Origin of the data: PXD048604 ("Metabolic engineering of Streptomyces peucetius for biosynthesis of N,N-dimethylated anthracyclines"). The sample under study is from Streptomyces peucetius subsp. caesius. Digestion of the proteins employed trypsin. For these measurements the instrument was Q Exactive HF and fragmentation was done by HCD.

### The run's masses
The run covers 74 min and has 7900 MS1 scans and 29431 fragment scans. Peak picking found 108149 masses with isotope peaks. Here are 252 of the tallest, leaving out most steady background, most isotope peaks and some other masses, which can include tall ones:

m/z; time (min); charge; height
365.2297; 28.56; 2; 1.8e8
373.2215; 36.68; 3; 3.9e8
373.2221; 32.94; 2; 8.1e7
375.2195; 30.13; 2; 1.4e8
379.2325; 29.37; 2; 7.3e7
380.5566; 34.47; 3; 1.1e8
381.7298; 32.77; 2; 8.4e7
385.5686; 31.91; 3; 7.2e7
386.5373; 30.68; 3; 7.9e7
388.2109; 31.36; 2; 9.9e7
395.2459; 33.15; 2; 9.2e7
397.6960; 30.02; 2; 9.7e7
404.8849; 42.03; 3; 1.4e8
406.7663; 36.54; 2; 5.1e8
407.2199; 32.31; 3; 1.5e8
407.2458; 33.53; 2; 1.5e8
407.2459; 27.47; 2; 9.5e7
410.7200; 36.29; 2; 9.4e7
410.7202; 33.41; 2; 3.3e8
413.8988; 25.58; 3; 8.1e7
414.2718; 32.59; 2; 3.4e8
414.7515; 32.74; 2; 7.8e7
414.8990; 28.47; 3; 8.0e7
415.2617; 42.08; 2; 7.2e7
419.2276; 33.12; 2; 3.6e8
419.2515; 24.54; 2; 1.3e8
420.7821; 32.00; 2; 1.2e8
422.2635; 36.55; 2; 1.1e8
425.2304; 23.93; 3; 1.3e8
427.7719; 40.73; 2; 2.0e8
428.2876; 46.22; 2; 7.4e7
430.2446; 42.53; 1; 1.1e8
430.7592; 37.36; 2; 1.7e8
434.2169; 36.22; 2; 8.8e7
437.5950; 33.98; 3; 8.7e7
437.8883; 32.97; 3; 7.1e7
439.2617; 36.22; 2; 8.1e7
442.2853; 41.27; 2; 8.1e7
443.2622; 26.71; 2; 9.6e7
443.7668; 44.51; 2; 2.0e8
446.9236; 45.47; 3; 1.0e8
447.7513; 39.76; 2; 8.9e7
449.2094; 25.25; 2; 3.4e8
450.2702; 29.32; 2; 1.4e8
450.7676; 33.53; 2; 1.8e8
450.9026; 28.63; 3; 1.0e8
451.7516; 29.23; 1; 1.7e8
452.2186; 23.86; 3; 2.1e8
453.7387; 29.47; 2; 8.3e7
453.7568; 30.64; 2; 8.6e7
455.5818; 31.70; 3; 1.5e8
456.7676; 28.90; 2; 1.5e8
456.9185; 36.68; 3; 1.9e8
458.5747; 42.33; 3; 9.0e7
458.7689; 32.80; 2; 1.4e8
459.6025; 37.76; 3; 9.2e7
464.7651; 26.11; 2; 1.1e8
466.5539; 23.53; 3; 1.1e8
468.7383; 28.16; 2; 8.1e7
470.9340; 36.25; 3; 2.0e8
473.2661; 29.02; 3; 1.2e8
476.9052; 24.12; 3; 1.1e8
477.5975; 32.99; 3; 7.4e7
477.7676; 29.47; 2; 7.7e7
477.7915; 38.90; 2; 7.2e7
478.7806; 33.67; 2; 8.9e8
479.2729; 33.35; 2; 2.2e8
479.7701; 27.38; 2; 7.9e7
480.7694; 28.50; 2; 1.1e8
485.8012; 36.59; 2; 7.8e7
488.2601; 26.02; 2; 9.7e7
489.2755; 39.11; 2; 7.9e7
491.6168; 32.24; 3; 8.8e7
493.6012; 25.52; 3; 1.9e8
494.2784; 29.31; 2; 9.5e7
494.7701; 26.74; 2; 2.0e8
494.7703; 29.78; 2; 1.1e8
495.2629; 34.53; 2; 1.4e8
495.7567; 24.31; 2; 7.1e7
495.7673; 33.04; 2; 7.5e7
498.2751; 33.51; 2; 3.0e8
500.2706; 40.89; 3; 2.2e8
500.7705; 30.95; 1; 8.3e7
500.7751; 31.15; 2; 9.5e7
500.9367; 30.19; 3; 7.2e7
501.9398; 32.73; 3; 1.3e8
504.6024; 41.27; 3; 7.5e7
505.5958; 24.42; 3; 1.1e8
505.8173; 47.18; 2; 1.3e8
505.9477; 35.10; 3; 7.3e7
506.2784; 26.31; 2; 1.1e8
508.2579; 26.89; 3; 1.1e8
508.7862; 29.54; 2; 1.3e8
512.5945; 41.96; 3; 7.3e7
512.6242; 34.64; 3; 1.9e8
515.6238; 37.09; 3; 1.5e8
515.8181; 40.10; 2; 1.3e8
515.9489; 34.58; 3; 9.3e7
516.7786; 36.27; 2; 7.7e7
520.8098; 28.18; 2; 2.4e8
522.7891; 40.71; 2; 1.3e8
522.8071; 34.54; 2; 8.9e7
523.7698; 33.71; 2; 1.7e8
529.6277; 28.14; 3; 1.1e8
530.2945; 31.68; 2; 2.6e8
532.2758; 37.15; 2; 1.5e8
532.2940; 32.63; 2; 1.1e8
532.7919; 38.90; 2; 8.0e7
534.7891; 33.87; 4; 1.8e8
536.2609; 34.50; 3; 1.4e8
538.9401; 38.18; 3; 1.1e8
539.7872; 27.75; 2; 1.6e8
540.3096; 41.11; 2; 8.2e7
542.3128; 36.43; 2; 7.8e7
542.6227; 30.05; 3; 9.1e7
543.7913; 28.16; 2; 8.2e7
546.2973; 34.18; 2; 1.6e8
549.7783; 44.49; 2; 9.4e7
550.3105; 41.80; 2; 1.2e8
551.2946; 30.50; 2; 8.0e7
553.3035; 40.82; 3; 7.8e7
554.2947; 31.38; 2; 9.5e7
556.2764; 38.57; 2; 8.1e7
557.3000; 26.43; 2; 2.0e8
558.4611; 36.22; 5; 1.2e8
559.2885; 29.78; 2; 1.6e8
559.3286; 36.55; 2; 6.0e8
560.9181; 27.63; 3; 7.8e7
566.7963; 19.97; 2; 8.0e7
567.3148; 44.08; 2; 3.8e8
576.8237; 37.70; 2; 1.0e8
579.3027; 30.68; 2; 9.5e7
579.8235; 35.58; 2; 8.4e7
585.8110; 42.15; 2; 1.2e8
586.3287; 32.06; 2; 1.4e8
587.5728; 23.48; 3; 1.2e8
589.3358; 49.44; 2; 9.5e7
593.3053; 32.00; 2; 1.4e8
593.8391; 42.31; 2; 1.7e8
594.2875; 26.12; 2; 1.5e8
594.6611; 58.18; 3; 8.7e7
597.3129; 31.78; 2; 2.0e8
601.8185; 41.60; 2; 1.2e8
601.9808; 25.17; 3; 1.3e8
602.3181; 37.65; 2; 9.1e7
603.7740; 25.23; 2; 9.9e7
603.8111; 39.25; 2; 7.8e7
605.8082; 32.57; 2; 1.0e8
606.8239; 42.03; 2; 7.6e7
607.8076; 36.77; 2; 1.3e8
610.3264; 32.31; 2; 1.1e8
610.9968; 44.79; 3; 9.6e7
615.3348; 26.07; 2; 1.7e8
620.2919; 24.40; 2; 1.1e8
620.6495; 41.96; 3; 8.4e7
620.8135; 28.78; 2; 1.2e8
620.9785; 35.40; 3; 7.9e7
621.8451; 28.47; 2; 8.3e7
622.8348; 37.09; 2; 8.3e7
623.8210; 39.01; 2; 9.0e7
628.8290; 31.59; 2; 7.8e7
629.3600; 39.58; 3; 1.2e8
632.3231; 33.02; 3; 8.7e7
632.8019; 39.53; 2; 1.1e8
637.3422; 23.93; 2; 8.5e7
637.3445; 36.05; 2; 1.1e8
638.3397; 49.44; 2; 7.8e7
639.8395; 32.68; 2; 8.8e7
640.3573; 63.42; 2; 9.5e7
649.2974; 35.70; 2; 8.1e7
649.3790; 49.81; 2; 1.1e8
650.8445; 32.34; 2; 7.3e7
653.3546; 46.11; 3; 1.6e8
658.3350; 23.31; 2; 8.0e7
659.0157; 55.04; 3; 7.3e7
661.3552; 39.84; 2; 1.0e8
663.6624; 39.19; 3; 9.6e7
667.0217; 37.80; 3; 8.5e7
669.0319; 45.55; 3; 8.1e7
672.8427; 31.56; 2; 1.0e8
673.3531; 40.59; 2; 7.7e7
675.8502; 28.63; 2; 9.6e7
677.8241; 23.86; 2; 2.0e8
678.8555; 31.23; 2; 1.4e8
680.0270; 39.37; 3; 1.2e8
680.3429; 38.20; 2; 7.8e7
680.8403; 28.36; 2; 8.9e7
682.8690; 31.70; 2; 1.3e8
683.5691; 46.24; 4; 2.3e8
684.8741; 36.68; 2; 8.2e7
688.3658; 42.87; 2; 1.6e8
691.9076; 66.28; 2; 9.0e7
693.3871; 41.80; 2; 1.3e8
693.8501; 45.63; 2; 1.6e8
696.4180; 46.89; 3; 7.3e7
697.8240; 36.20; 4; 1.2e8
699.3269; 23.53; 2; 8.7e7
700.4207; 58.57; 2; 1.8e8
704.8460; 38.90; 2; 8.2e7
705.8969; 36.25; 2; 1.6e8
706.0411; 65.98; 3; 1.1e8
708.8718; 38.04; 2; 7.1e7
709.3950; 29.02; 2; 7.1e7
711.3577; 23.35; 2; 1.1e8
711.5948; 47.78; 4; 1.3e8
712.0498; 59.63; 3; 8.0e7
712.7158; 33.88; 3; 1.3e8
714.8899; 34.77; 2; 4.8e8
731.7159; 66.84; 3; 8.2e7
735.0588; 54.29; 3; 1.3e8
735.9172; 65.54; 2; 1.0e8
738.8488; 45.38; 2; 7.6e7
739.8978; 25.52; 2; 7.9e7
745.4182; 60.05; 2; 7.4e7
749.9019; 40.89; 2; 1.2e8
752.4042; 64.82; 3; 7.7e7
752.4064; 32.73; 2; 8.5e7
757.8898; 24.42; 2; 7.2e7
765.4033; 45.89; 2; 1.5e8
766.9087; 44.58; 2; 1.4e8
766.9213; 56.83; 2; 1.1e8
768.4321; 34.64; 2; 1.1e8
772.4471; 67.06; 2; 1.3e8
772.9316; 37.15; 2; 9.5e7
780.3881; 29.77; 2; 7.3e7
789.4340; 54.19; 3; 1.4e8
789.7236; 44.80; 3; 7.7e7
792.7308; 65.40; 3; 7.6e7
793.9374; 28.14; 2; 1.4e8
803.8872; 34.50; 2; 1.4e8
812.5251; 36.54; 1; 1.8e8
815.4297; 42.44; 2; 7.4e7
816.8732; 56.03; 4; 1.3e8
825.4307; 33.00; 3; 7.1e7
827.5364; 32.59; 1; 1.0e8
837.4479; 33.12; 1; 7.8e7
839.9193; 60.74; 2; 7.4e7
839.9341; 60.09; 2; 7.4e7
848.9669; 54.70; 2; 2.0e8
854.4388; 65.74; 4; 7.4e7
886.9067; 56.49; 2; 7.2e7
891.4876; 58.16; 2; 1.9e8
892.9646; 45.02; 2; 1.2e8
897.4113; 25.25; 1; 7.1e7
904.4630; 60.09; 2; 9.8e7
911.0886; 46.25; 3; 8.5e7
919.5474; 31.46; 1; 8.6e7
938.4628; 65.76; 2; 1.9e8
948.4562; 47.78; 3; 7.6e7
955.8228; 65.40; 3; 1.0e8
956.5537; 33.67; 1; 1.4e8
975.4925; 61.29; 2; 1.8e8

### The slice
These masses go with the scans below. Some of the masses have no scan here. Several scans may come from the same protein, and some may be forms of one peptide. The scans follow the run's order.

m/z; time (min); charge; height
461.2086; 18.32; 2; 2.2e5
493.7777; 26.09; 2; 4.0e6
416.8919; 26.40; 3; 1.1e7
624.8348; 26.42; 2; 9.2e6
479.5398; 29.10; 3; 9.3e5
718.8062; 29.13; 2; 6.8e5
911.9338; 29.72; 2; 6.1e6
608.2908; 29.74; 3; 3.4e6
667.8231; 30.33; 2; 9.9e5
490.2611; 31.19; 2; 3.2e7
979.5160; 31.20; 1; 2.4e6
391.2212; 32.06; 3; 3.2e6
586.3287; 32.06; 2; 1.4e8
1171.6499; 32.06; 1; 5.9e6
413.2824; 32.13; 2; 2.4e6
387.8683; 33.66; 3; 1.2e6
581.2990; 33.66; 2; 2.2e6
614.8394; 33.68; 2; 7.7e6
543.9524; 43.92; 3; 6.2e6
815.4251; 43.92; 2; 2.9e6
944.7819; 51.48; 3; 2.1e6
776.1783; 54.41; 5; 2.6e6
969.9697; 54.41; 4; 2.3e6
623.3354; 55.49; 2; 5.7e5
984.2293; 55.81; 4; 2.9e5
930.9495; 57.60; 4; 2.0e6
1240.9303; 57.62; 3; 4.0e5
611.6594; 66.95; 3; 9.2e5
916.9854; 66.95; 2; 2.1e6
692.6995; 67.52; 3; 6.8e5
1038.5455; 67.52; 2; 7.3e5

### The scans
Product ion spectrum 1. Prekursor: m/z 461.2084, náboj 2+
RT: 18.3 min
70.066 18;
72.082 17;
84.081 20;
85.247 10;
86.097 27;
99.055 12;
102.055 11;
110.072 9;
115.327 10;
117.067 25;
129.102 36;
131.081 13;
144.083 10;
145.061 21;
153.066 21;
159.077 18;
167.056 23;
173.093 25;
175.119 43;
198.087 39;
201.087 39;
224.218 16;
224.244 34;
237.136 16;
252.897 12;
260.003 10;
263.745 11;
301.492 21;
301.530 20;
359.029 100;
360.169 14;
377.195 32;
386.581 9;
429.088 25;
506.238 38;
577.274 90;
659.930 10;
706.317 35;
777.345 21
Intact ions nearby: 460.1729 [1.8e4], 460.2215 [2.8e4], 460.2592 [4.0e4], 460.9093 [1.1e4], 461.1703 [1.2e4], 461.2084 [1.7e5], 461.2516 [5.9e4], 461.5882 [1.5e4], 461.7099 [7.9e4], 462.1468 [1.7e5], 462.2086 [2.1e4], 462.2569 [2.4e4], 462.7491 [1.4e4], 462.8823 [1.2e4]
Best hit: GSAEAEAMR 99%
Assigned peaks: 175.119 -> y1, 377.195 -> y3, 506.238 -> y4, 577.274 -> y5, 706.317 -> y6, 777.345 -> y7, 145.061 -> b2, 360.169 -> y3-NH3, 198.087 -> b3-H2O, 117.067 -> a2, 102.055 -> imm. E

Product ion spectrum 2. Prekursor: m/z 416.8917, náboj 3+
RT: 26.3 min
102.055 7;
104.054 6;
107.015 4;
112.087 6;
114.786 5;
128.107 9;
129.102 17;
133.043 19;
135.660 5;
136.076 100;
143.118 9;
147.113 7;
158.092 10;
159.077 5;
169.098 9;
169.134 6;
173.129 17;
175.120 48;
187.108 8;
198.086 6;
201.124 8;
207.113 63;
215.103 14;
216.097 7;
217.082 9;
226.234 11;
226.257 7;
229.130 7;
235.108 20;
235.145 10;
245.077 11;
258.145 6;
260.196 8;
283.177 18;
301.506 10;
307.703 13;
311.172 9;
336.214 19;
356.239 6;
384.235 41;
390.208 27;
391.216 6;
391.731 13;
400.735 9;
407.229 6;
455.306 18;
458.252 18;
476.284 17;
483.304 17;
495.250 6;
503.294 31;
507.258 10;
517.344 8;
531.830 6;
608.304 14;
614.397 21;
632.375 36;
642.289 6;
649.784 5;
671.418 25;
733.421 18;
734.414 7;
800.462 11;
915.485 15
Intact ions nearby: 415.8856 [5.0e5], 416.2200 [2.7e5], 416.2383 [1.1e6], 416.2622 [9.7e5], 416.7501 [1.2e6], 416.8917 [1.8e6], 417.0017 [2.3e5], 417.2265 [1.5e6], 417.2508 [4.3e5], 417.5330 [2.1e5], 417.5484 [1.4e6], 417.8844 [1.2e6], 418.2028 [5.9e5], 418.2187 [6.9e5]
Best hit: AYVDEGPTLKR 99%
Assigned peaks: 175.120 -> y1, 517.344 -> y4, 614.397 -> y5, 307.703 -> y5++, 671.418 -> y6, 336.214 -> y6++, 800.462 -> y7, 400.735 -> y7++, 915.485 -> y8, 458.252 -> y8++, 235.108 -> b2, 158.092 -> y1-NH3, 391.731 -> y7-H2O++, 207.113 -> a2, 187.108 -> internal VD-CO, 215.103 -> internal VD, 217.082 -> internal DE-CO, 245.077 -> internal DE, 102.055 -> imm. E, 112.087 -> imm. R-NH3, 136.076 -> imm. Y

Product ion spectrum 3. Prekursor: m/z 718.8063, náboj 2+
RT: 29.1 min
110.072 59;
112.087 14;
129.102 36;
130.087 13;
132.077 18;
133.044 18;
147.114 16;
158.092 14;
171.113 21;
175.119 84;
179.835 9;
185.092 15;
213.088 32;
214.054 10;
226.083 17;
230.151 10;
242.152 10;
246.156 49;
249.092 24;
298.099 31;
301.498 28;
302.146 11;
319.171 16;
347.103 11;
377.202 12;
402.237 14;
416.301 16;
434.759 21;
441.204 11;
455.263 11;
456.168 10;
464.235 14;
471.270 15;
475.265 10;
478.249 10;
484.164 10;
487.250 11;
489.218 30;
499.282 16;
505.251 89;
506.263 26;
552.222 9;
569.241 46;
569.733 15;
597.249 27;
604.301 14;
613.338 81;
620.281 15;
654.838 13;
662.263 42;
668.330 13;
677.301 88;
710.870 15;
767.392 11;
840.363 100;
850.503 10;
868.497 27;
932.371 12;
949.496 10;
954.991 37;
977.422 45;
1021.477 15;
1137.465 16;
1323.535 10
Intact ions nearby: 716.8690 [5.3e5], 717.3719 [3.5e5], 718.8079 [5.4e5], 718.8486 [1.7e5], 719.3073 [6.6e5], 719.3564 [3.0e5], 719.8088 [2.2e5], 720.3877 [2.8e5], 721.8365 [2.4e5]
Best hit: IGEC[Carbamidomethyl]HYGDWSGR 99%
Assigned peaks: 175.119 -> y1, 319.171 -> y3, 505.251 -> y4, 620.281 -> y5, 677.301 -> y6, 840.363 -> y7, 977.422 -> y8, 489.218 -> y8++, 1137.465 -> y9, 569.241 -> y9++, 1323.535 -> y11, 662.263 -> y11++, 171.113 -> b2, 597.249 -> b5, 932.371 -> b8, 158.092 -> y1-NH3, 302.146 -> y3-NH3, 487.250 -> y4-H2O, 298.099 -> internal C[Carbamidomethyl]H, 347.103 -> internal GEC[Carbamidomethyl], 484.164 -> internal GEC[Carbamidomethyl]H, 110.072 -> imm. H, 112.087 -> imm. R-NH3, 133.044 -> imm. C(cam)

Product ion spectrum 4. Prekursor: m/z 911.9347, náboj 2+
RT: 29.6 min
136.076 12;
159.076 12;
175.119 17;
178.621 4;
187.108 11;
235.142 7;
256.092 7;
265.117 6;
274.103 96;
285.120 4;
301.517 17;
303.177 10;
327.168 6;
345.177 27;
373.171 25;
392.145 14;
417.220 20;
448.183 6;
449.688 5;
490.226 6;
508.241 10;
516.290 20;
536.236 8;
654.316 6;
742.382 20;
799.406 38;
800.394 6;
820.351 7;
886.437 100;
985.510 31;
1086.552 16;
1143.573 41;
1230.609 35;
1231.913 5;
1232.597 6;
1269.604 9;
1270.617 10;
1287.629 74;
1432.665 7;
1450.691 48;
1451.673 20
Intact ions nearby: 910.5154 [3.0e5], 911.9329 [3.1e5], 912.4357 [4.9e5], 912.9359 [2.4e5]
Best hit: TGDVYGSGTVSGPEVNQR 99%
Assigned peaks: 175.119 -> y1, 303.177 -> y2, 417.220 -> y3, 516.290 -> y4, 742.382 -> y6, 799.406 -> y7, 886.437 -> y8, 985.510 -> y9, 1086.552 -> y10, 1143.573 -> y11, 1230.609 -> y12, 1287.629 -> y13, 1450.691 -> y14, 159.076 -> b2, 274.103 -> b3, 373.171 -> b4, 536.236 -> b5, 256.092 -> b3-H2O, 820.351 -> b9-H2O, 345.177 -> a4, 508.241 -> a5, 187.108 -> internal VS, 136.076 -> imm. Y

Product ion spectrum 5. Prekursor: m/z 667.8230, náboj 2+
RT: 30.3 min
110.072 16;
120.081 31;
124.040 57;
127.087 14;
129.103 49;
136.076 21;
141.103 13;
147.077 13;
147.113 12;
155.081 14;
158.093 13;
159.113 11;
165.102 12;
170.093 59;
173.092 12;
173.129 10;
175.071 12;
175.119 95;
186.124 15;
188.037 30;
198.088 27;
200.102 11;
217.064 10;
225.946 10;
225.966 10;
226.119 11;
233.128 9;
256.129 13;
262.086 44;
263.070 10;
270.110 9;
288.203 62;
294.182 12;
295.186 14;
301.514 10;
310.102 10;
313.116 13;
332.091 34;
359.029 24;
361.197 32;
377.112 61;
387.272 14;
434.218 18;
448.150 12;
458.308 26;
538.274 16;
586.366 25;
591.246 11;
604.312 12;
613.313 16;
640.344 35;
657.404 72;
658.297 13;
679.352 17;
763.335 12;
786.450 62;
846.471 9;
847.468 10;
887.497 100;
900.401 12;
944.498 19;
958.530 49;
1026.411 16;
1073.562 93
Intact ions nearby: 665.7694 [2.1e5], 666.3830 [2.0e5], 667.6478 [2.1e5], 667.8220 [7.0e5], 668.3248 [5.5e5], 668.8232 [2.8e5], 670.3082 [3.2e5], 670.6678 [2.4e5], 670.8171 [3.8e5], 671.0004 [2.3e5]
Best hit: [Carbamidomethyl]-GM[Oxidation]DATEAQAVLR 90%
Assigned peaks: 175.119 -> y1, 288.203 -> y2, 387.272 -> y3, 458.308 -> y4, 586.366 -> y5, 657.404 -> y6, 786.450 -> y7, 887.497 -> y8, 958.530 -> y9, 1073.562 -> y10, 262.086 -> b2, 377.112 -> b3, 448.150 -> b4, 158.093 -> y1-NH3, 198.088 -> b2-CH4SO, 313.116 -> b3-CH4SO, 155.081 -> internal AT-H2O, 173.092 -> internal AT, 200.102 -> internal AQ, 263.070 -> internal M[Oxidation]D

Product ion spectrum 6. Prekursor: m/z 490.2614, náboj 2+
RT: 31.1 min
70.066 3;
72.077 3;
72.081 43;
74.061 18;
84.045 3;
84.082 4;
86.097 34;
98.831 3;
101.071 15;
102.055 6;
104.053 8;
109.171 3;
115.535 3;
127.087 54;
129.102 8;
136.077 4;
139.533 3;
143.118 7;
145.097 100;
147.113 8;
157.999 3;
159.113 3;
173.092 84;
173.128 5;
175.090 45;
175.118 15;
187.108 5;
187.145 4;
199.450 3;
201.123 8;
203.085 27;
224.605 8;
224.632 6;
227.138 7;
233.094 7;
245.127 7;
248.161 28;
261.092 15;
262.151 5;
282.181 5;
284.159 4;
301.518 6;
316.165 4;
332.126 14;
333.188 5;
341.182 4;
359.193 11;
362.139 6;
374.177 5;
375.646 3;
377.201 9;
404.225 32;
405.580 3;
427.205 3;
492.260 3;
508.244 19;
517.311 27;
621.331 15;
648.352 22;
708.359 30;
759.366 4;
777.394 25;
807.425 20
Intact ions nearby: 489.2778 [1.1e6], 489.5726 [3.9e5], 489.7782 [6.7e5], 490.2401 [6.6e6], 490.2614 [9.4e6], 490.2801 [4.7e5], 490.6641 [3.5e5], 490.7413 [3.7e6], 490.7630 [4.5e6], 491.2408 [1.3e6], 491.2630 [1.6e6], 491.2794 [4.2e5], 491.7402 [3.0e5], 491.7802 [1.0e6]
Best hit: TAVSIMETK 99%
Assigned peaks: 147.113 -> y1, 248.161 -> y2, 377.201 -> y3, 508.244 -> y4, 621.331 -> y5, 708.359 -> y6, 807.425 -> y7, 173.092 -> b2, 359.193 -> b4, 129.102 -> y1-H2O, 341.182 -> b4-H2O, 74.061 -> a1, 145.097 -> a2, 159.113 -> internal VS-CO, 173.128 -> internal SI-CO, 187.108 -> internal VS, 201.123 -> internal SI, 233.094 -> internal ME-CO, 261.092 -> internal ME, 362.139 -> internal MET, 374.177 -> internal IME, 72.081 -> imm. V, 84.045 -> imm. E-H2O, 84.082 -> imm. K-NH3, 86.097 -> imm. L/I, 102.055 -> imm. E, 104.053 -> imm. M
Another precursor seems to contribute: AMEMIAASR, charge 2, m/z 490.24; its peaks: 175.118 -> y1, 203.085 -> b2, 262.151 -> y2, 332.126 -> b3, 333.188 -> y3, 404.225 -> y4, 517.311 -> y5, 648.352 -> y6, 777.394 -> y7

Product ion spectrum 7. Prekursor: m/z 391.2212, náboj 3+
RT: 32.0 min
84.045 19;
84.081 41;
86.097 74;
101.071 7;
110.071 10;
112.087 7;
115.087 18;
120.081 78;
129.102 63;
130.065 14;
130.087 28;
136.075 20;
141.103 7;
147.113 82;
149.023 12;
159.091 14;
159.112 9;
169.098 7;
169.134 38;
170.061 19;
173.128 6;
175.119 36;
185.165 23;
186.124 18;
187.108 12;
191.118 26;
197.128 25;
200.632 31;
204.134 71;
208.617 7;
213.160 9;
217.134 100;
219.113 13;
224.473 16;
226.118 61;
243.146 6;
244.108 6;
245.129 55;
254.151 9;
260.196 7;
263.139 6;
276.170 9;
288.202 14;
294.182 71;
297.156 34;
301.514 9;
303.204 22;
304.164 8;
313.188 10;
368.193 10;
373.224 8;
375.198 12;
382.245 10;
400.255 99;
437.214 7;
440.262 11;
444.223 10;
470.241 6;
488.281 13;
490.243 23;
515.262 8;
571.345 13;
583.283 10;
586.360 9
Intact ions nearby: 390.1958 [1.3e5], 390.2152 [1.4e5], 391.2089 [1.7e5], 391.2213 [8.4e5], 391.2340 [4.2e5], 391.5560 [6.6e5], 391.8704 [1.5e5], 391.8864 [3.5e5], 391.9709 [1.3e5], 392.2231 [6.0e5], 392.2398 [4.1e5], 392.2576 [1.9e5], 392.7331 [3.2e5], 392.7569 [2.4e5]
Best hit: FAPQAASVPVGK 99%
Assigned peaks: 147.113 -> y1, 204.134 -> y2, 303.204 -> y3, 400.255 -> y4, 200.632 -> y4++, 586.360 -> y6, 219.113 -> b2, 444.223 -> b4, 515.262 -> b5, 129.102 -> y1-H2O, 130.087 -> y1-NH3, 186.124 -> y2-H2O, 187.108 -> y2-NH3, 382.245 -> y4-H2O, 191.118 -> a2, 254.151 -> internal PVG, 297.156 -> internal APQ, 368.193 -> internal APQA, 84.045 -> imm. Q-NH3, 84.081 -> imm. K-NH3, 101.071 -> imm. Q, 120.081 -> imm. F

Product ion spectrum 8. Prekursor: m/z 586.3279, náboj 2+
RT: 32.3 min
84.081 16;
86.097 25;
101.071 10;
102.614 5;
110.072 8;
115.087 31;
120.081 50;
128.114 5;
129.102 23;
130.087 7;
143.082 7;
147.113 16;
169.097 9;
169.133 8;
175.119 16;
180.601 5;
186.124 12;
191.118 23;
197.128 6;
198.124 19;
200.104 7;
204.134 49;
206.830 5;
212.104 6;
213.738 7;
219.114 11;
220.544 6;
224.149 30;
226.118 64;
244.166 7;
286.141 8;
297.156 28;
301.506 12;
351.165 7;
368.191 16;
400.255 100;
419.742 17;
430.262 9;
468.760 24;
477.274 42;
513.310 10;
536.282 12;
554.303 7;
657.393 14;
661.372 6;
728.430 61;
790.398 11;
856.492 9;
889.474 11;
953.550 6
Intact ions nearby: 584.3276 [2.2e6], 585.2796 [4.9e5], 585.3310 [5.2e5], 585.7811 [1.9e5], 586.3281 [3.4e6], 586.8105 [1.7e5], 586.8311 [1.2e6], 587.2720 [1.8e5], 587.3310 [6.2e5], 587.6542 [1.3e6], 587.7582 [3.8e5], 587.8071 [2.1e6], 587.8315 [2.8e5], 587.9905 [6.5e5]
Same neutral mass as scan 7, at another charge and at about the same time. Shared peaks include scan 7's b2, y1, y2 and y4.
Best hit: FAPQAASVPVGK 99%
Assigned peaks: 147.113 -> y1, 204.134 -> y2, 400.255 -> y4, 657.393 -> y7, 728.430 -> y8, 856.492 -> y9, 953.550 -> y10, 477.274 -> y10++, 219.114 -> b2, 129.102 -> y1-H2O, 130.087 -> y1-NH3, 186.124 -> y2-H2O, 419.742 -> y9-H2O++, 468.760 -> y10-NH3++, 191.118 -> a2, 115.087 -> internal AA-CO, 143.082 -> internal AA, 169.097 -> internal AP, 169.133 -> internal VP-CO, 197.128 -> internal VP, 198.124 -> internal PQ-CO, 200.104 -> internal QA, 226.118 -> internal PQ, 297.156 -> internal APQ, 368.191 -> internal APQA, 84.081 -> imm. K-NH3, 101.071 -> imm. Q, 120.081 -> imm. F

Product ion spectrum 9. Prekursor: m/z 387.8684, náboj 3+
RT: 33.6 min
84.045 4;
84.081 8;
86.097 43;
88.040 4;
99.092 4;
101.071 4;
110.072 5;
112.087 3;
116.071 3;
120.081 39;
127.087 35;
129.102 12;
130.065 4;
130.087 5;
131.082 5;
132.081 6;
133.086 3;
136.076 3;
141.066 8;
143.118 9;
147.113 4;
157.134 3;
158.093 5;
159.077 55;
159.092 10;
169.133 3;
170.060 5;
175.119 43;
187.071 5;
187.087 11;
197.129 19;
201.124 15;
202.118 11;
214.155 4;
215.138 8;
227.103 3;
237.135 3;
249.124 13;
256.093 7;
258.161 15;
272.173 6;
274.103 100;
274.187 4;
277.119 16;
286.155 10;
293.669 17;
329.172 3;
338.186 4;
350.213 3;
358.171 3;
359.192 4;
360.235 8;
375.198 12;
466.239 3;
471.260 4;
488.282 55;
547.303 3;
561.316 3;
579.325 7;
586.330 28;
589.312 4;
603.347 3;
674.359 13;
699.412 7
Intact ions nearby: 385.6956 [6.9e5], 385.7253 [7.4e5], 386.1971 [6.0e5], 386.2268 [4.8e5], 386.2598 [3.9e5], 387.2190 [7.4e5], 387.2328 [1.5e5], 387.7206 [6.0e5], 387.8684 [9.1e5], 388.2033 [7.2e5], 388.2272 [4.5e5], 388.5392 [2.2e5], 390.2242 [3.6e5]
Best hit: DAFELPEGKR 99%
Assigned peaks: 175.119 -> y1, 360.235 -> y3, 586.330 -> y5, 293.669 -> y5++, 699.412 -> y6, 350.213 -> y6++, 187.071 -> b2, 158.093 -> y1-NH3, 88.040 -> a1, 159.077 -> a2, 84.045 -> imm. E-H2O, 84.081 -> imm. K-NH3, 86.097 -> imm. L/I, 112.087 -> imm. R-NH3, 120.081 -> imm. F

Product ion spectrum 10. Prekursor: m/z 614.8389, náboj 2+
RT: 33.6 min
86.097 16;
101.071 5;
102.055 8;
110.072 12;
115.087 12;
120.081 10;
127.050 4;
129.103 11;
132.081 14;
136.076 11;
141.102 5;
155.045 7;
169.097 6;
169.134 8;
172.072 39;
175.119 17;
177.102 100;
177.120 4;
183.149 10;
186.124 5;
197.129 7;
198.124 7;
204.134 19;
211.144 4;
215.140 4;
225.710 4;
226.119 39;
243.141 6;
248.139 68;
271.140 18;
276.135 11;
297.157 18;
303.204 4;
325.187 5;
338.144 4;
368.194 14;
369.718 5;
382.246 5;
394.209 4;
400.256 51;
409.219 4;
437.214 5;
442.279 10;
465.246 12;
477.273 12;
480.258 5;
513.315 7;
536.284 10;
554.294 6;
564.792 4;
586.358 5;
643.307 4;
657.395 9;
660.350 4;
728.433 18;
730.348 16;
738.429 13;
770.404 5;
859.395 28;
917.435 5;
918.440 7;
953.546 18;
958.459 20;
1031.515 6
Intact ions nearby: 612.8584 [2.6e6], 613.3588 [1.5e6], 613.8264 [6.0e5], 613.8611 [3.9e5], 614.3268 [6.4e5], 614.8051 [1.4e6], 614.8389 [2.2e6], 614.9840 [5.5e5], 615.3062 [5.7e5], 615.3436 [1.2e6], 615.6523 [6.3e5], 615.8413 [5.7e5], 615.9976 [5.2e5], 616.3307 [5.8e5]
Against scan 7, the neutral mass is about 57.02 Da heavier. The peaks in common include that scan's y2, y3, y4 and y6. Shifted by that mass: that scan's b2 to 276.135.
Best hit: [Carbamidomethyl]-FAPQAASVPVGK 70%; or something unlisted 30%
Assigned peaks: 204.134 -> y2, 303.204 -> y3, 400.256 -> y4, 586.358 -> y6, 657.395 -> y7, 728.433 -> y8, 953.546 -> y10, 477.273 -> y10++, 276.135 -> b2, 730.348 -> b7, 129.103 -> y1-H2O, 186.124 -> y2-H2O, 382.246 -> y4-H2O, 177.102 -> a1, 248.139 -> a2, 141.102 -> internal AP-CO, 169.097 -> internal AP, 169.134 -> internal VP-CO, 197.129 -> internal VP, 198.124 -> internal PQ-CO, 226.119 -> internal PQ, 271.140 -> internal QAA, 297.157 -> internal APQ, 368.194 -> internal APQA, 554.294 -> internal PQAASV, 101.071 -> imm. Q, 120.081 -> imm. F

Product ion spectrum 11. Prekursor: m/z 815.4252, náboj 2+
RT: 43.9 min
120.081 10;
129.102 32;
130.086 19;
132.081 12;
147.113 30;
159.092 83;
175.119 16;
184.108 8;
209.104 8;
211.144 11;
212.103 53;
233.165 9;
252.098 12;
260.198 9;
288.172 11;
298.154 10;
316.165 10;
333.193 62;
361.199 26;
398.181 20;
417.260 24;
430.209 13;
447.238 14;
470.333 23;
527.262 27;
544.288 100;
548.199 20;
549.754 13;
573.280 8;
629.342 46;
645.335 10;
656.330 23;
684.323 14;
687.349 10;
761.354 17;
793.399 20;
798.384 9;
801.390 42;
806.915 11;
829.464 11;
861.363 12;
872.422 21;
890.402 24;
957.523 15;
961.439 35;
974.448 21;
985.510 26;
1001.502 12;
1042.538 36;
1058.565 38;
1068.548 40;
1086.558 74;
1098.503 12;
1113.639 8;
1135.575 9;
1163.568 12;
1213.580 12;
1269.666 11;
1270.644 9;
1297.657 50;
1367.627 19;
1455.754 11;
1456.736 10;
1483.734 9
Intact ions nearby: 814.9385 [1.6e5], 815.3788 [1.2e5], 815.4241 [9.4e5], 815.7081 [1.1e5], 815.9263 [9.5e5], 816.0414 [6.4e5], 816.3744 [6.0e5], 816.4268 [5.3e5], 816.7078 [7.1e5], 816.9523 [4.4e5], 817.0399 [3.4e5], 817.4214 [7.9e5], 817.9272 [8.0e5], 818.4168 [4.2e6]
Best hit: IFRPDGDALTPNWK 99%
Assigned peaks: 147.113 -> y1, 333.193 -> y2, 447.238 -> y3, 544.288 -> y4, 645.335 -> y5, 829.464 -> y7, 1001.502 -> y9, 1213.580 -> y11, 417.260 -> b3, 629.342 -> b5, 801.390 -> b7, 872.422 -> b8, 985.510 -> b9, 1086.558 -> b10, 1297.657 -> b12, 1483.734 -> b13, 129.102 -> y1-H2O, 130.086 -> y1-NH3, 316.165 -> y2-NH3, 430.209 -> y3-NH3, 527.262 -> y4-NH3, 1068.548 -> b10-H2O, 233.165 -> a2, 1058.565 -> a10, 1269.666 -> a12, 806.915 -> precursor-NH3++, 184.108 -> internal PN-CO, 212.103 -> internal PN, 398.181 -> internal PNW, 120.081 -> imm. F, 159.092 -> imm. W

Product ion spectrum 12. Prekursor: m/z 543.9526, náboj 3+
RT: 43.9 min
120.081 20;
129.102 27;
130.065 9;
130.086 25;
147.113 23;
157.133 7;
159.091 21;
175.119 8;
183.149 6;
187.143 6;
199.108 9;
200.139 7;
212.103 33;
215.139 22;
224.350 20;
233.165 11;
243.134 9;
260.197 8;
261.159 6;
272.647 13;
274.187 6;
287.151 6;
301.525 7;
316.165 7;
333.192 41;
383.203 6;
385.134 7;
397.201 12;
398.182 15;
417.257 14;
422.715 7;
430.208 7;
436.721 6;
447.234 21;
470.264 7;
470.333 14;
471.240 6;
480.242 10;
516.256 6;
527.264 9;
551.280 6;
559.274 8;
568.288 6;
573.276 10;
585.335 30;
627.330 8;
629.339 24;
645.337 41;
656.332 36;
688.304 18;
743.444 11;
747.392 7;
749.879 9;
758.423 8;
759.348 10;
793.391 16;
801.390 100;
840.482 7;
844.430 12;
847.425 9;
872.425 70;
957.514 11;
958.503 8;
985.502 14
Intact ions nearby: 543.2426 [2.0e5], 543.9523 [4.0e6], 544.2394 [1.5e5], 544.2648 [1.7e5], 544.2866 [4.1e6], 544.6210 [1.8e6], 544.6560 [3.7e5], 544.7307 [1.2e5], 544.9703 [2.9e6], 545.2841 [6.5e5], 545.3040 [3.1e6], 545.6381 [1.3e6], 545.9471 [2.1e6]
The same neutral mass as scan 11, in a different charge state and at about the same time. Shared peaks include that scan's b5, b7, b8, b9, y1, y2, y3 and y5.
Best hit: IFRPDGDALTPNWK 99%
Assigned peaks: 147.113 -> y1, 333.192 -> y2, 447.234 -> y3, 272.647 -> y4++, 645.337 -> y5, 758.423 -> y6, 261.159 -> b2, 417.257 -> b3, 629.339 -> b5, 801.390 -> b7, 872.425 -> b8, 436.721 -> b8++, 985.502 -> b9, 129.102 -> y1-H2O, 130.086 -> y1-NH3, 316.165 -> y2-NH3, 430.208 -> y3-NH3, 527.264 -> y4-NH3, 627.330 -> y5-H2O, 749.879 -> y13-H2O++, 233.165 -> a2, 844.430 -> a8, 957.514 -> a9, 187.143 -> internal LT-CO, 199.108 -> internal TP, 212.103 -> internal PN, 215.139 -> internal LT, 385.134 -> internal PDGD, 398.182 -> internal PNW, 516.256 -> internal FRPD, 120.081 -> imm. F, 159.091 -> imm. W

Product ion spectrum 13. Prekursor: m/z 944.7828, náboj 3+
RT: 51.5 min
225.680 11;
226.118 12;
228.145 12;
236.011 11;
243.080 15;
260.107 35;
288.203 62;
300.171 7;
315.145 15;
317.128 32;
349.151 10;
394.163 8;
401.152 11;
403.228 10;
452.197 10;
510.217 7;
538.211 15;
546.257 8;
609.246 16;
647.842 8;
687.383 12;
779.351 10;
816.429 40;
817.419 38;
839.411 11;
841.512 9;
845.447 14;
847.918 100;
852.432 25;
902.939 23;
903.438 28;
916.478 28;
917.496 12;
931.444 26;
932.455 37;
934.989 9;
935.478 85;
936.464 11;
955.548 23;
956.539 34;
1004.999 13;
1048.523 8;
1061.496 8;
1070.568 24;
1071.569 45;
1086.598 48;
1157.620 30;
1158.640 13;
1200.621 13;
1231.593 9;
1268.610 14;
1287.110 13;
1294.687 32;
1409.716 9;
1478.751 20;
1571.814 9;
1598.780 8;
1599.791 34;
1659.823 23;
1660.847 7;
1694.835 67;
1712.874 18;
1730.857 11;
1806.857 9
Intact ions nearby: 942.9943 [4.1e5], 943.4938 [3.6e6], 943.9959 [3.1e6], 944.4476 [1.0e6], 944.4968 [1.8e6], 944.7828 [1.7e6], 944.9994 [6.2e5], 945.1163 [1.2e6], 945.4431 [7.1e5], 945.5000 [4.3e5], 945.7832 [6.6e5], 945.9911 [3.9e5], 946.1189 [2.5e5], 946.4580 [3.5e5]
Best hit: MQGYETLWQPGMDHAGIATQNVVER as its M+1 isotope 99%
Assigned peaks: 403.228 -> y3, 845.447 -> y7, 916.478 -> y8, 1086.598 -> y10, 1157.620 -> y11, 1294.687 -> y12, 647.842 -> y12++, 1409.716 -> y13, 1694.835 -> y16, 847.918 -> y16++, 1004.999 -> y18++, 260.107 -> b2, 317.128 -> b3, 609.246 -> b5, 839.411 -> y16-NH3++, 902.939 -> y17-H2O++, 903.438 -> y17-NH3++, 243.080 -> b2-NH3, 349.151 -> internal QGY, 394.163 -> internal YET, 401.152 -> internal PGMD, 538.211 -> internal PGMDH

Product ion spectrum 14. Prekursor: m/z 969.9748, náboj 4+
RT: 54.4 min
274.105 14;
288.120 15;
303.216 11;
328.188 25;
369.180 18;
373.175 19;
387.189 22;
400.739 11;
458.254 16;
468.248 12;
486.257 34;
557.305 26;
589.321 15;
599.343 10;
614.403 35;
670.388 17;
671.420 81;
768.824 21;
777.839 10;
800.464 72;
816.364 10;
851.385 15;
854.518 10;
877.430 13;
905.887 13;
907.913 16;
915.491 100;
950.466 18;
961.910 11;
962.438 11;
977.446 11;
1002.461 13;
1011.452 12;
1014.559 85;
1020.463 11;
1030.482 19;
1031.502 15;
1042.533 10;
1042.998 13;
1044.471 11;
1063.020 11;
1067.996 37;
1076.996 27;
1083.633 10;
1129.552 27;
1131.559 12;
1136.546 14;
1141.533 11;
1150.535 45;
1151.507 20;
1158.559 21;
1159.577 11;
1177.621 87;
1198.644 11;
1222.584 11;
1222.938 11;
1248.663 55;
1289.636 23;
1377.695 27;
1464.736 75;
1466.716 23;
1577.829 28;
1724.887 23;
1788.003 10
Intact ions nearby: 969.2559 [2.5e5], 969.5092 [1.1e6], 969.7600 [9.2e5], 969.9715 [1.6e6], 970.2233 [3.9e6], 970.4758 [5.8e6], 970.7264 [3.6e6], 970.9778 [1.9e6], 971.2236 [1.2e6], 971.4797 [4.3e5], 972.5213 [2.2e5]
Against scan 2, this peptide measures about 2628.22 Da heavier. Shared peaks include scan 2's y5, y6, y7, y7++, y8 and y8++.
Best hit: VLDSAIANAAHNYDHSDASSLFISEAYVDEGPTLKR 90%
Assigned peaks: 303.216 -> y2, 614.403 -> y5, 671.420 -> y6, 800.464 -> y7, 400.739 -> y7++, 915.491 -> y8, 458.254 -> y8++, 1014.559 -> y9, 1177.621 -> y10, 589.321 -> y10++, 1248.663 -> y11, 1377.695 -> y12, 1464.736 -> y13, 1577.829 -> y14, 1724.887 -> y15, 328.188 -> b3, 486.257 -> b5, 599.343 -> b6, 670.388 -> b7, 1020.463 -> b20++, 1076.996 -> b21++, 1150.535 -> b22++, 468.248 -> b5-H2O, 1159.577 -> b12-H2O, 1011.452 -> b20-H2O++, 1067.996 -> b21-H2O++, 1141.533 -> b22-H2O++, 274.105 -> internal DSA, 288.120 -> internal SEA, 387.189 -> internal LDSA

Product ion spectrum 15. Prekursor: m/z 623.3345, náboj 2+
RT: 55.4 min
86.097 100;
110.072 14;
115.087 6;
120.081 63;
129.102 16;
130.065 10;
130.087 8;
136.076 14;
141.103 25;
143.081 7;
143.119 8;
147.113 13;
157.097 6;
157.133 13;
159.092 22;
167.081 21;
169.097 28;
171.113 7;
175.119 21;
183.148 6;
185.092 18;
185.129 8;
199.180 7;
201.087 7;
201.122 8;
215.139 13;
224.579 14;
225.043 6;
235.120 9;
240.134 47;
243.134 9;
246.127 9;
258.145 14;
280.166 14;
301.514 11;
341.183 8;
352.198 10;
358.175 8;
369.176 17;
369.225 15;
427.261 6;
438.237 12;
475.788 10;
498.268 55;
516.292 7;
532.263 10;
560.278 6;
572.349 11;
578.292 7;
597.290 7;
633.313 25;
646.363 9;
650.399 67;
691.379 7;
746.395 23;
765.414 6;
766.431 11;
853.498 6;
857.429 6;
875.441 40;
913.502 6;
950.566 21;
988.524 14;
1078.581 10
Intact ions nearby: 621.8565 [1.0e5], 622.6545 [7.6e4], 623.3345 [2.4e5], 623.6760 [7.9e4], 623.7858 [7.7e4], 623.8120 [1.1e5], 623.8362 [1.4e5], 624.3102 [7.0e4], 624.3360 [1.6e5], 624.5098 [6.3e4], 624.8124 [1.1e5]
Best hit: GSLLELTWNGR 99%
Assigned peaks: 175.119 -> y1, 532.263 -> y4, 633.313 -> y5, 746.395 -> y6, 875.441 -> y7, 988.524 -> y8, 258.145 -> b3, 857.429 -> y7-H2O, 240.134 -> b3-H2O, 86.097 -> imm. L/I, 159.092 -> imm. W

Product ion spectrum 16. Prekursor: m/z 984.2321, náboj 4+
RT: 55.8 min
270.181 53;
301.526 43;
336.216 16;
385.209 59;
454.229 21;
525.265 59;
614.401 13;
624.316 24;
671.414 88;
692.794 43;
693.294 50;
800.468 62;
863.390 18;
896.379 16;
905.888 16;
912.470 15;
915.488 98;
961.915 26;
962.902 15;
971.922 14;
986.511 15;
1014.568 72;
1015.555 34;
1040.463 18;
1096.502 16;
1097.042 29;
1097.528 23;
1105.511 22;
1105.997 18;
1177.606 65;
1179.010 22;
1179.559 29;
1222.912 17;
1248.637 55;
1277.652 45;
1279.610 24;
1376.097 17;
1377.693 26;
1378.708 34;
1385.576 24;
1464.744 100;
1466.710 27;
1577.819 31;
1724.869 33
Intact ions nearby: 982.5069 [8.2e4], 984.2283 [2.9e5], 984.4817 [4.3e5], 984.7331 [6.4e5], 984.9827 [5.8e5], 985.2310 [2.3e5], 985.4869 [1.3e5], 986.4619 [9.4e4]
Best hit: [Carbamidomethyl]-VLDSAIANAAHNYDHSDASSLFISEAYVDEGPTLKR 35%; or something unlisted 65%
Assigned peaks: 614.401 -> y5, 671.414 -> y6, 336.216 -> y6++, 800.468 -> y7, 915.488 -> y8, 1014.568 -> y9, 1177.606 -> y10, 1248.637 -> y11, 1377.693 -> y12, 1464.744 -> y13, 1577.819 -> y14, 1724.869 -> y15, 270.181 -> b2, 385.209 -> b3, 912.470 -> b9, 1105.511 -> b21++, 454.229 -> b4-H2O, 525.265 -> b5-H2O, 1040.463 -> b20-NH3++, 1096.502 -> b21-H2O++, 1378.708 -> y12 isotope

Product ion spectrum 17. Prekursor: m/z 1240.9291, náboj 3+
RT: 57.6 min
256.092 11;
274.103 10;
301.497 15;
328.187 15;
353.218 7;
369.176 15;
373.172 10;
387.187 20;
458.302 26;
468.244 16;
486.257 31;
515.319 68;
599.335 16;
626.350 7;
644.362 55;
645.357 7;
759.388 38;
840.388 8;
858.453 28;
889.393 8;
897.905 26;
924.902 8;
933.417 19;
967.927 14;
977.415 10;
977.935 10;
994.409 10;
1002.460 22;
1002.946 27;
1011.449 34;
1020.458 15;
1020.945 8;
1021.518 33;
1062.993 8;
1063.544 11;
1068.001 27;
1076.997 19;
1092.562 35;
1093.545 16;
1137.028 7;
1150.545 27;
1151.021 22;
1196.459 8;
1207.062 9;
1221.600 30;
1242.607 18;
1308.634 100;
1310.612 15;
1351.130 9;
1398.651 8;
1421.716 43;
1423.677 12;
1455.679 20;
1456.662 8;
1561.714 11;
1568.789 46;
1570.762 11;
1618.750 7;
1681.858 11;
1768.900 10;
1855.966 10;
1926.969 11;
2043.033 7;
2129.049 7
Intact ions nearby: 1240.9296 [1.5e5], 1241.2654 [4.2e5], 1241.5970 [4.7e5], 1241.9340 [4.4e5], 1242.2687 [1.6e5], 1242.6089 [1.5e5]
Compared with scan 14, the neutral mass is about 156.10 Da lighter. Recurring here: that scan's b3, b5, b6, b20++, b21++ and b22++. Shifted by that mass: that scan's y5 to 458.302 (y4 here), y6 to 515.319 (y5 here), y7 to 644.362 (y6 here), y8 to 759.388 (y7 here), y9 to 858.453 (y8 here).
Best hit: VLDSAIANAAHNYDHSDASSLFISEAYVDEGPTLK 99%
Assigned peaks: 458.302 -> y4, 515.319 -> y5, 644.362 -> y6, 759.388 -> y7, 858.453 -> y8, 1021.518 -> y9, 1092.562 -> y10, 1221.600 -> y11, 1308.634 -> y12, 1421.716 -> y13, 1568.789 -> y14, 1681.858 -> y15, 1768.900 -> y16, 1855.966 -> y17, 1926.969 -> y18, 2129.049 -> y20, 1561.714 -> y29++, 328.187 -> b3, 486.257 -> b5, 599.335 -> b6, 1063.544 -> b11, 1455.679 -> b14, 840.388 -> b16++, 897.905 -> b17++, 933.417 -> b18++, 1020.458 -> b20++, 1076.997 -> b21++, 1150.545 -> b22++, 1207.062 -> b23++, 626.350 -> y6-H2O, 468.244 -> b5-H2O, 889.393 -> b17-NH3++, 924.902 -> b18-NH3++, 967.927 -> b19-H2O++, 1011.449 -> b20-H2O++, 1068.001 -> b21-H2O++, 256.092 -> internal DSA-H2O, 274.103 -> internal DSA, 387.187 -> internal LDSA

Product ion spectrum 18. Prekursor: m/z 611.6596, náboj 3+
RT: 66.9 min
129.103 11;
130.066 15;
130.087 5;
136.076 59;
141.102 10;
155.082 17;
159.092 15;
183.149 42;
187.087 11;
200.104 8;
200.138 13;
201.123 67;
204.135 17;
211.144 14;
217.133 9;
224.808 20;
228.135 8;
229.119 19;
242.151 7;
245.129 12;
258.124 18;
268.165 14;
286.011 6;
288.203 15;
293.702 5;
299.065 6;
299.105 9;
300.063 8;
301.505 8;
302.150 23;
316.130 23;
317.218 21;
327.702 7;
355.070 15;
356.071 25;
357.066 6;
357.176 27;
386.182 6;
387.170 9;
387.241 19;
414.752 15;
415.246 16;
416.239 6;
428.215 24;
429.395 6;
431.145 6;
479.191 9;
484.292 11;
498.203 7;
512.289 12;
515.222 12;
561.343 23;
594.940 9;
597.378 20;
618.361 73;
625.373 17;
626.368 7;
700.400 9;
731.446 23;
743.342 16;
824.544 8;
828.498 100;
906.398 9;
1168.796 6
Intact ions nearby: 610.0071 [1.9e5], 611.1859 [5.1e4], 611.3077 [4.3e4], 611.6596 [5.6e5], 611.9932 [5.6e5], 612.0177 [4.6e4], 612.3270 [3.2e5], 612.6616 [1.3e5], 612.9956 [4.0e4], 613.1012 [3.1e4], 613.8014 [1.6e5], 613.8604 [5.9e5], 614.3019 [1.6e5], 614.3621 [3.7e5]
Best hit: DLQAWEYVPLGPFLGK 50%; or DIQAWEYVPLGPFLGK 50%
Assigned peaks (first sequence): 204.135 -> y2, 317.218 -> y3, 561.343 -> y5, 618.361 -> y6, 731.446 -> y7, 828.498 -> y8, 414.752 -> y8++, 229.119 -> b2, 357.176 -> b3, 428.215 -> b4, 743.342 -> b6, 906.398 -> b7, 129.103 -> y1-H2O, 130.087 -> y1-NH3, 201.123 -> a2, 155.082 -> internal GP, 183.149 -> internal PL-CO, 200.104 -> internal QA, 211.144 -> internal PL, 217.133 -> internal PF-CO, 242.151 -> internal LQ, 245.129 -> internal PF, 258.124 -> internal AW, 268.165 -> internal PLG, 302.150 -> internal GPF, 316.130 -> internal WE, 386.182 -> internal QAW, 387.170 -> internal AWE, 479.191 -> internal WEY, 512.289 -> internal PLGPF, 515.222 -> internal QAWE, 625.373 -> internal PLGPFL, 136.076 -> imm. Y, 159.092 -> imm. W

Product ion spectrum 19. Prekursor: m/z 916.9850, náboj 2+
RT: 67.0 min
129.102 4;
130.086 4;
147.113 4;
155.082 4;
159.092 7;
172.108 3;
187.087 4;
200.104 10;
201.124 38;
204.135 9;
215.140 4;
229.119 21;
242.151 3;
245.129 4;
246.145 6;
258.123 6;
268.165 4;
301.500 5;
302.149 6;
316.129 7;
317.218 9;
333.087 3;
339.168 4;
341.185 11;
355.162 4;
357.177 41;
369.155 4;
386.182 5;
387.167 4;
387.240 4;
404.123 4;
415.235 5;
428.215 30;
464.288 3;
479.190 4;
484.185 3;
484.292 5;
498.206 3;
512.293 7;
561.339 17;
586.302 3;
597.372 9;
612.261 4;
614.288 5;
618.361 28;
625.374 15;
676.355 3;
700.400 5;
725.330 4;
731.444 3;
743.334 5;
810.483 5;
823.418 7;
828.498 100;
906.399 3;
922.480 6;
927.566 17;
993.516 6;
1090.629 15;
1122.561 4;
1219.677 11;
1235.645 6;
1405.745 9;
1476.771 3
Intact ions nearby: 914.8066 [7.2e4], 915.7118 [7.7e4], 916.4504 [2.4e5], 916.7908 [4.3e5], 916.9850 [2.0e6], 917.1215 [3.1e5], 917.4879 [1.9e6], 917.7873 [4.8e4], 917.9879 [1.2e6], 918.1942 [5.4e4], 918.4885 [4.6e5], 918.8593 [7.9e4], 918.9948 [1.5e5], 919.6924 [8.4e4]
Best hit: DLQAWEYVPLGPFLGK 50%; or DIQAWEYVPLGPFLGK 50%
Assigned peaks (first sequence): 147.113 -> y1, 204.135 -> y2, 317.218 -> y3, 464.288 -> y4, 561.339 -> y5, 618.361 -> y6, 731.444 -> y7, 828.498 -> y8, 927.566 -> y9, 1090.629 -> y10, 1219.677 -> y11, 1405.745 -> y12, 229.119 -> b2, 357.177 -> b3, 428.215 -> b4, 614.288 -> b5, 743.334 -> b6, 906.399 -> b7, 129.102 -> y1-H2O, 130.086 -> y1-NH3, 339.168 -> b3-H2O, 725.330 -> b6-H2O, 201.124 -> a2, 586.302 -> a5, 155.082 -> internal GP, 172.108 -> internal QA-CO, 200.104 -> internal QA, 242.151 -> internal LQ, 245.129 -> internal PF, 258.123 -> internal AW, 268.165 -> internal PLG, 302.149 -> internal GPF, 316.129 -> internal WE, 369.155 -> internal AWE-H2O, 386.182 -> internal QAW, 387.167 -> internal AWE, 415.235 -> internal LGPF, 479.190 -> internal WEY, 625.374 -> internal PLGPFL, 159.092 -> imm. W

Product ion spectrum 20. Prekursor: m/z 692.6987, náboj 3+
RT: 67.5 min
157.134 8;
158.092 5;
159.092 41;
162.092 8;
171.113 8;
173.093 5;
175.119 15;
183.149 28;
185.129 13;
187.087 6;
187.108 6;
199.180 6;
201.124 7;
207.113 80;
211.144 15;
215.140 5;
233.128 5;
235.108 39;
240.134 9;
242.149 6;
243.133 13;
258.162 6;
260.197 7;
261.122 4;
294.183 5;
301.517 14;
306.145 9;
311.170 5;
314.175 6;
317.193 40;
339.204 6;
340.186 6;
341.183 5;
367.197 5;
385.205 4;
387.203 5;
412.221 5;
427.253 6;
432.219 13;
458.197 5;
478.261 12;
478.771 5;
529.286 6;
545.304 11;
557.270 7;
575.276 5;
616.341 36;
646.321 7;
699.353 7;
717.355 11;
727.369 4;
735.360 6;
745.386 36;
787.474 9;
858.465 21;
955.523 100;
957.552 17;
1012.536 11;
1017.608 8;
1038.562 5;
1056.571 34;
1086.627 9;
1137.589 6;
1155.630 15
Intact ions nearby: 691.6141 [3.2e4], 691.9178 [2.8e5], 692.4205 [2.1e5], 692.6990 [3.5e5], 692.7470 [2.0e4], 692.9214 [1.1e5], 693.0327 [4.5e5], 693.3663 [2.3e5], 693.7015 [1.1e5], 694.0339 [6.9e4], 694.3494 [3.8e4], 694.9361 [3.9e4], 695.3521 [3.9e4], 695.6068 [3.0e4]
Best hit: SFATSVAAWVTPLEALDAAR 99%
Assigned peaks: 175.119 -> y1, 317.193 -> y3, 432.219 -> y4, 545.304 -> y5, 616.341 -> y6, 745.386 -> y7, 858.465 -> y8, 955.523 -> y9, 478.261 -> y9++, 1056.571 -> y10, 1155.630 -> y11, 235.108 -> b2, 306.145 -> b3, 735.360 -> b8, 158.092 -> y1-NH3, 727.369 -> y7-H2O, 1038.562 -> y10-H2O, 575.276 -> b6-H2O, 646.321 -> b7-H2O, 717.355 -> b8-H2O, 207.113 -> a2, 157.134 -> internal AL-CO, 171.113 -> internal VA, 173.093 -> internal AT, 183.149 -> internal PL-CO, 185.129 -> internal AL, 187.108 -> internal SV, 201.124 -> internal VT, 211.144 -> internal PL, 215.140 -> internal LE-CO, 242.149 -> internal VAA, 243.133 -> internal LE, 340.186 -> internal PLE, 387.203 -> internal WVT, 427.253 -> internal LEAL, 159.092 -> imm. W

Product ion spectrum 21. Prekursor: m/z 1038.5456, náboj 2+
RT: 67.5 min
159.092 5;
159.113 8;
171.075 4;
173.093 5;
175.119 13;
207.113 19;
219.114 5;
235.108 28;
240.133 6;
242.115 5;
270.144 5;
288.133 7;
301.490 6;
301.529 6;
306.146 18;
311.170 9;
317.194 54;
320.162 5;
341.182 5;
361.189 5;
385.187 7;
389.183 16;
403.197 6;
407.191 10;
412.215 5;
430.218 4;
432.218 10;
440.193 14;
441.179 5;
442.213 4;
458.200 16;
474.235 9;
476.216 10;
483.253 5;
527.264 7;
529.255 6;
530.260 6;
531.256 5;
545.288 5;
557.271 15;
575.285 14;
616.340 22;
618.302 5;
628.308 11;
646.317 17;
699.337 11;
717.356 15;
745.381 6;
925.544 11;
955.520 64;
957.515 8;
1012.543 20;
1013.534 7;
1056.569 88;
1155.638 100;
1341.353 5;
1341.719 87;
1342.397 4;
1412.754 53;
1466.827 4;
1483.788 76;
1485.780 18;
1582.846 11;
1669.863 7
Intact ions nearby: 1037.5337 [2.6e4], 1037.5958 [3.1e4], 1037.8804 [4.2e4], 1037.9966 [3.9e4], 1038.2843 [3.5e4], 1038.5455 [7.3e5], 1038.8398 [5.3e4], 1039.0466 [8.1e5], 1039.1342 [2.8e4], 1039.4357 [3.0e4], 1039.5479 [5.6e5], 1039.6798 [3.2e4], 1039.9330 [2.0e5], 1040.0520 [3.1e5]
The same neutral mass as scan 20, in a different charge state and at about the same time. Shared peaks include that scan's y1, y3, y4, y6, y7, y9, y10 and y11.
Best hit: SFATSVAAWVTPLEALDAAR 99%
Assigned peaks: 175.119 -> y1, 317.194 -> y3, 432.218 -> y4, 616.340 -> y6, 745.381 -> y7, 955.520 -> y9, 1056.569 -> y10, 1155.638 -> y11, 1341.719 -> y12, 1412.754 -> y13, 1483.788 -> y14, 1582.846 -> y15, 235.108 -> b2, 306.146 -> b3, 407.191 -> b4, 288.133 -> b3-H2O, 389.183 -> b4-H2O, 476.216 -> b5-H2O, 575.285 -> b6-H2O, 646.317 -> b7-H2O, 717.356 -> b8-H2O, 207.113 -> a2, 173.093 -> internal AT, 219.114 -> internal FA, 320.162 -> internal FAT, 159.092 -> imm. W

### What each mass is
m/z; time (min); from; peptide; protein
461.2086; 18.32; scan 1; GSAEAEAMR; -
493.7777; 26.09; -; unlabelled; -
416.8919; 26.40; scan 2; AYVDEGPTLKR; rplV
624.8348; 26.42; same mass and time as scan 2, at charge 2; AYVDEGPTLKR; rplV
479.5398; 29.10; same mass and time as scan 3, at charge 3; IGEC[Carbamidomethyl]HYGDWSGR; MSMEG_4193 family putative phosphomutase (A0ABY6I2N2)
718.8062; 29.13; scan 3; IGEC[Carbamidomethyl]HYGDWSGR; MSMEG_4193 family putative phosphomutase (A0ABY6I2N2)
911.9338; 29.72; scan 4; TGDVYGSGTVSGPEVNQR; fahA
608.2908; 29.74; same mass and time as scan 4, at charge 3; TGDVYGSGTVSGPEVNQR; fahA
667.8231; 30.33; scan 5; [Carbamidomethyl]-GM[Oxidation]DATEAQAVLR; rplV
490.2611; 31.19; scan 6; TAVSIMETK; -
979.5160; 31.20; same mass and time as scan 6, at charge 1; TAVSIMETK; -
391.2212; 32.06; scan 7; FAPQAASVPVGK; rplV
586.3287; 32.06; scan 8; FAPQAASVPVGK; rplV
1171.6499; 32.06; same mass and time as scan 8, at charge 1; FAPQAASVPVGK; rplV
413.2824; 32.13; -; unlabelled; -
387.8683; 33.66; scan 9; DAFELPEGKR; fahA
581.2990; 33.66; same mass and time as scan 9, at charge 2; DAFELPEGKR; fahA
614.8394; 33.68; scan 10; [Carbamidomethyl]-FAPQAASVPVGK (uncertain); rplV, if the peptide is right
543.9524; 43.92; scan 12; IFRPDGDALTPNWK; fahA
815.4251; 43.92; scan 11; IFRPDGDALTPNWK; fahA
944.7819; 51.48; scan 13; MQGYETLWQPGMDHAGIATQNVVER as its M+1 isotope; -
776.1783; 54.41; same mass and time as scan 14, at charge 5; VLDSAIANAAHNYDHSDASSLFISEAYVDEGPTLKR; rplV
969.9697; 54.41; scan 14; VLDSAIANAAHNYDHSDASSLFISEAYVDEGPTLKR; rplV
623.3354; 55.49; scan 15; GSLLELTWNGR; fahA
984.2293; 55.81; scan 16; [Carbamidomethyl]-VLDSAIANAAHNYDHSDASSLFISEAYVDEGPTLKR (only a guess); rplV, if the peptide is right
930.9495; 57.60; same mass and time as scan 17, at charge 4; VLDSAIANAAHNYDHSDASSLFISEAYVDEGPTLK; rplV
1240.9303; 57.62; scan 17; VLDSAIANAAHNYDHSDASSLFISEAYVDEGPTLK; rplV
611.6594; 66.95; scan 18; DLQAWEYVPLGPFLGK (I or L uncertain); fahA
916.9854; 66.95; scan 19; DLQAWEYVPLGPFLGK (I or L uncertain); fahA
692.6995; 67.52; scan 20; SFATSVAAWVTPLEALDAAR; fahA
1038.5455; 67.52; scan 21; SFATSVAAWVTPLEALDAAR; fahA

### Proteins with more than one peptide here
- Scans 2, 5, 7, 8, 14 and 17: 5 peptides of Large ribosomal subunit protein uL22 (rplV, A0ABY6IHZ5). These scans cover residues 26-85 of its 115 residues. Scans 10 and 16 may belong here too.
- Scans 4, 9, 11, 12, 15, 18, 19, 20 and 21: 6 peptides of fumarylacetoacetase (fahA, A0ABY6I9W1). These scans cover residues 135-148, 233-268 and 334-372 of its 408 residues.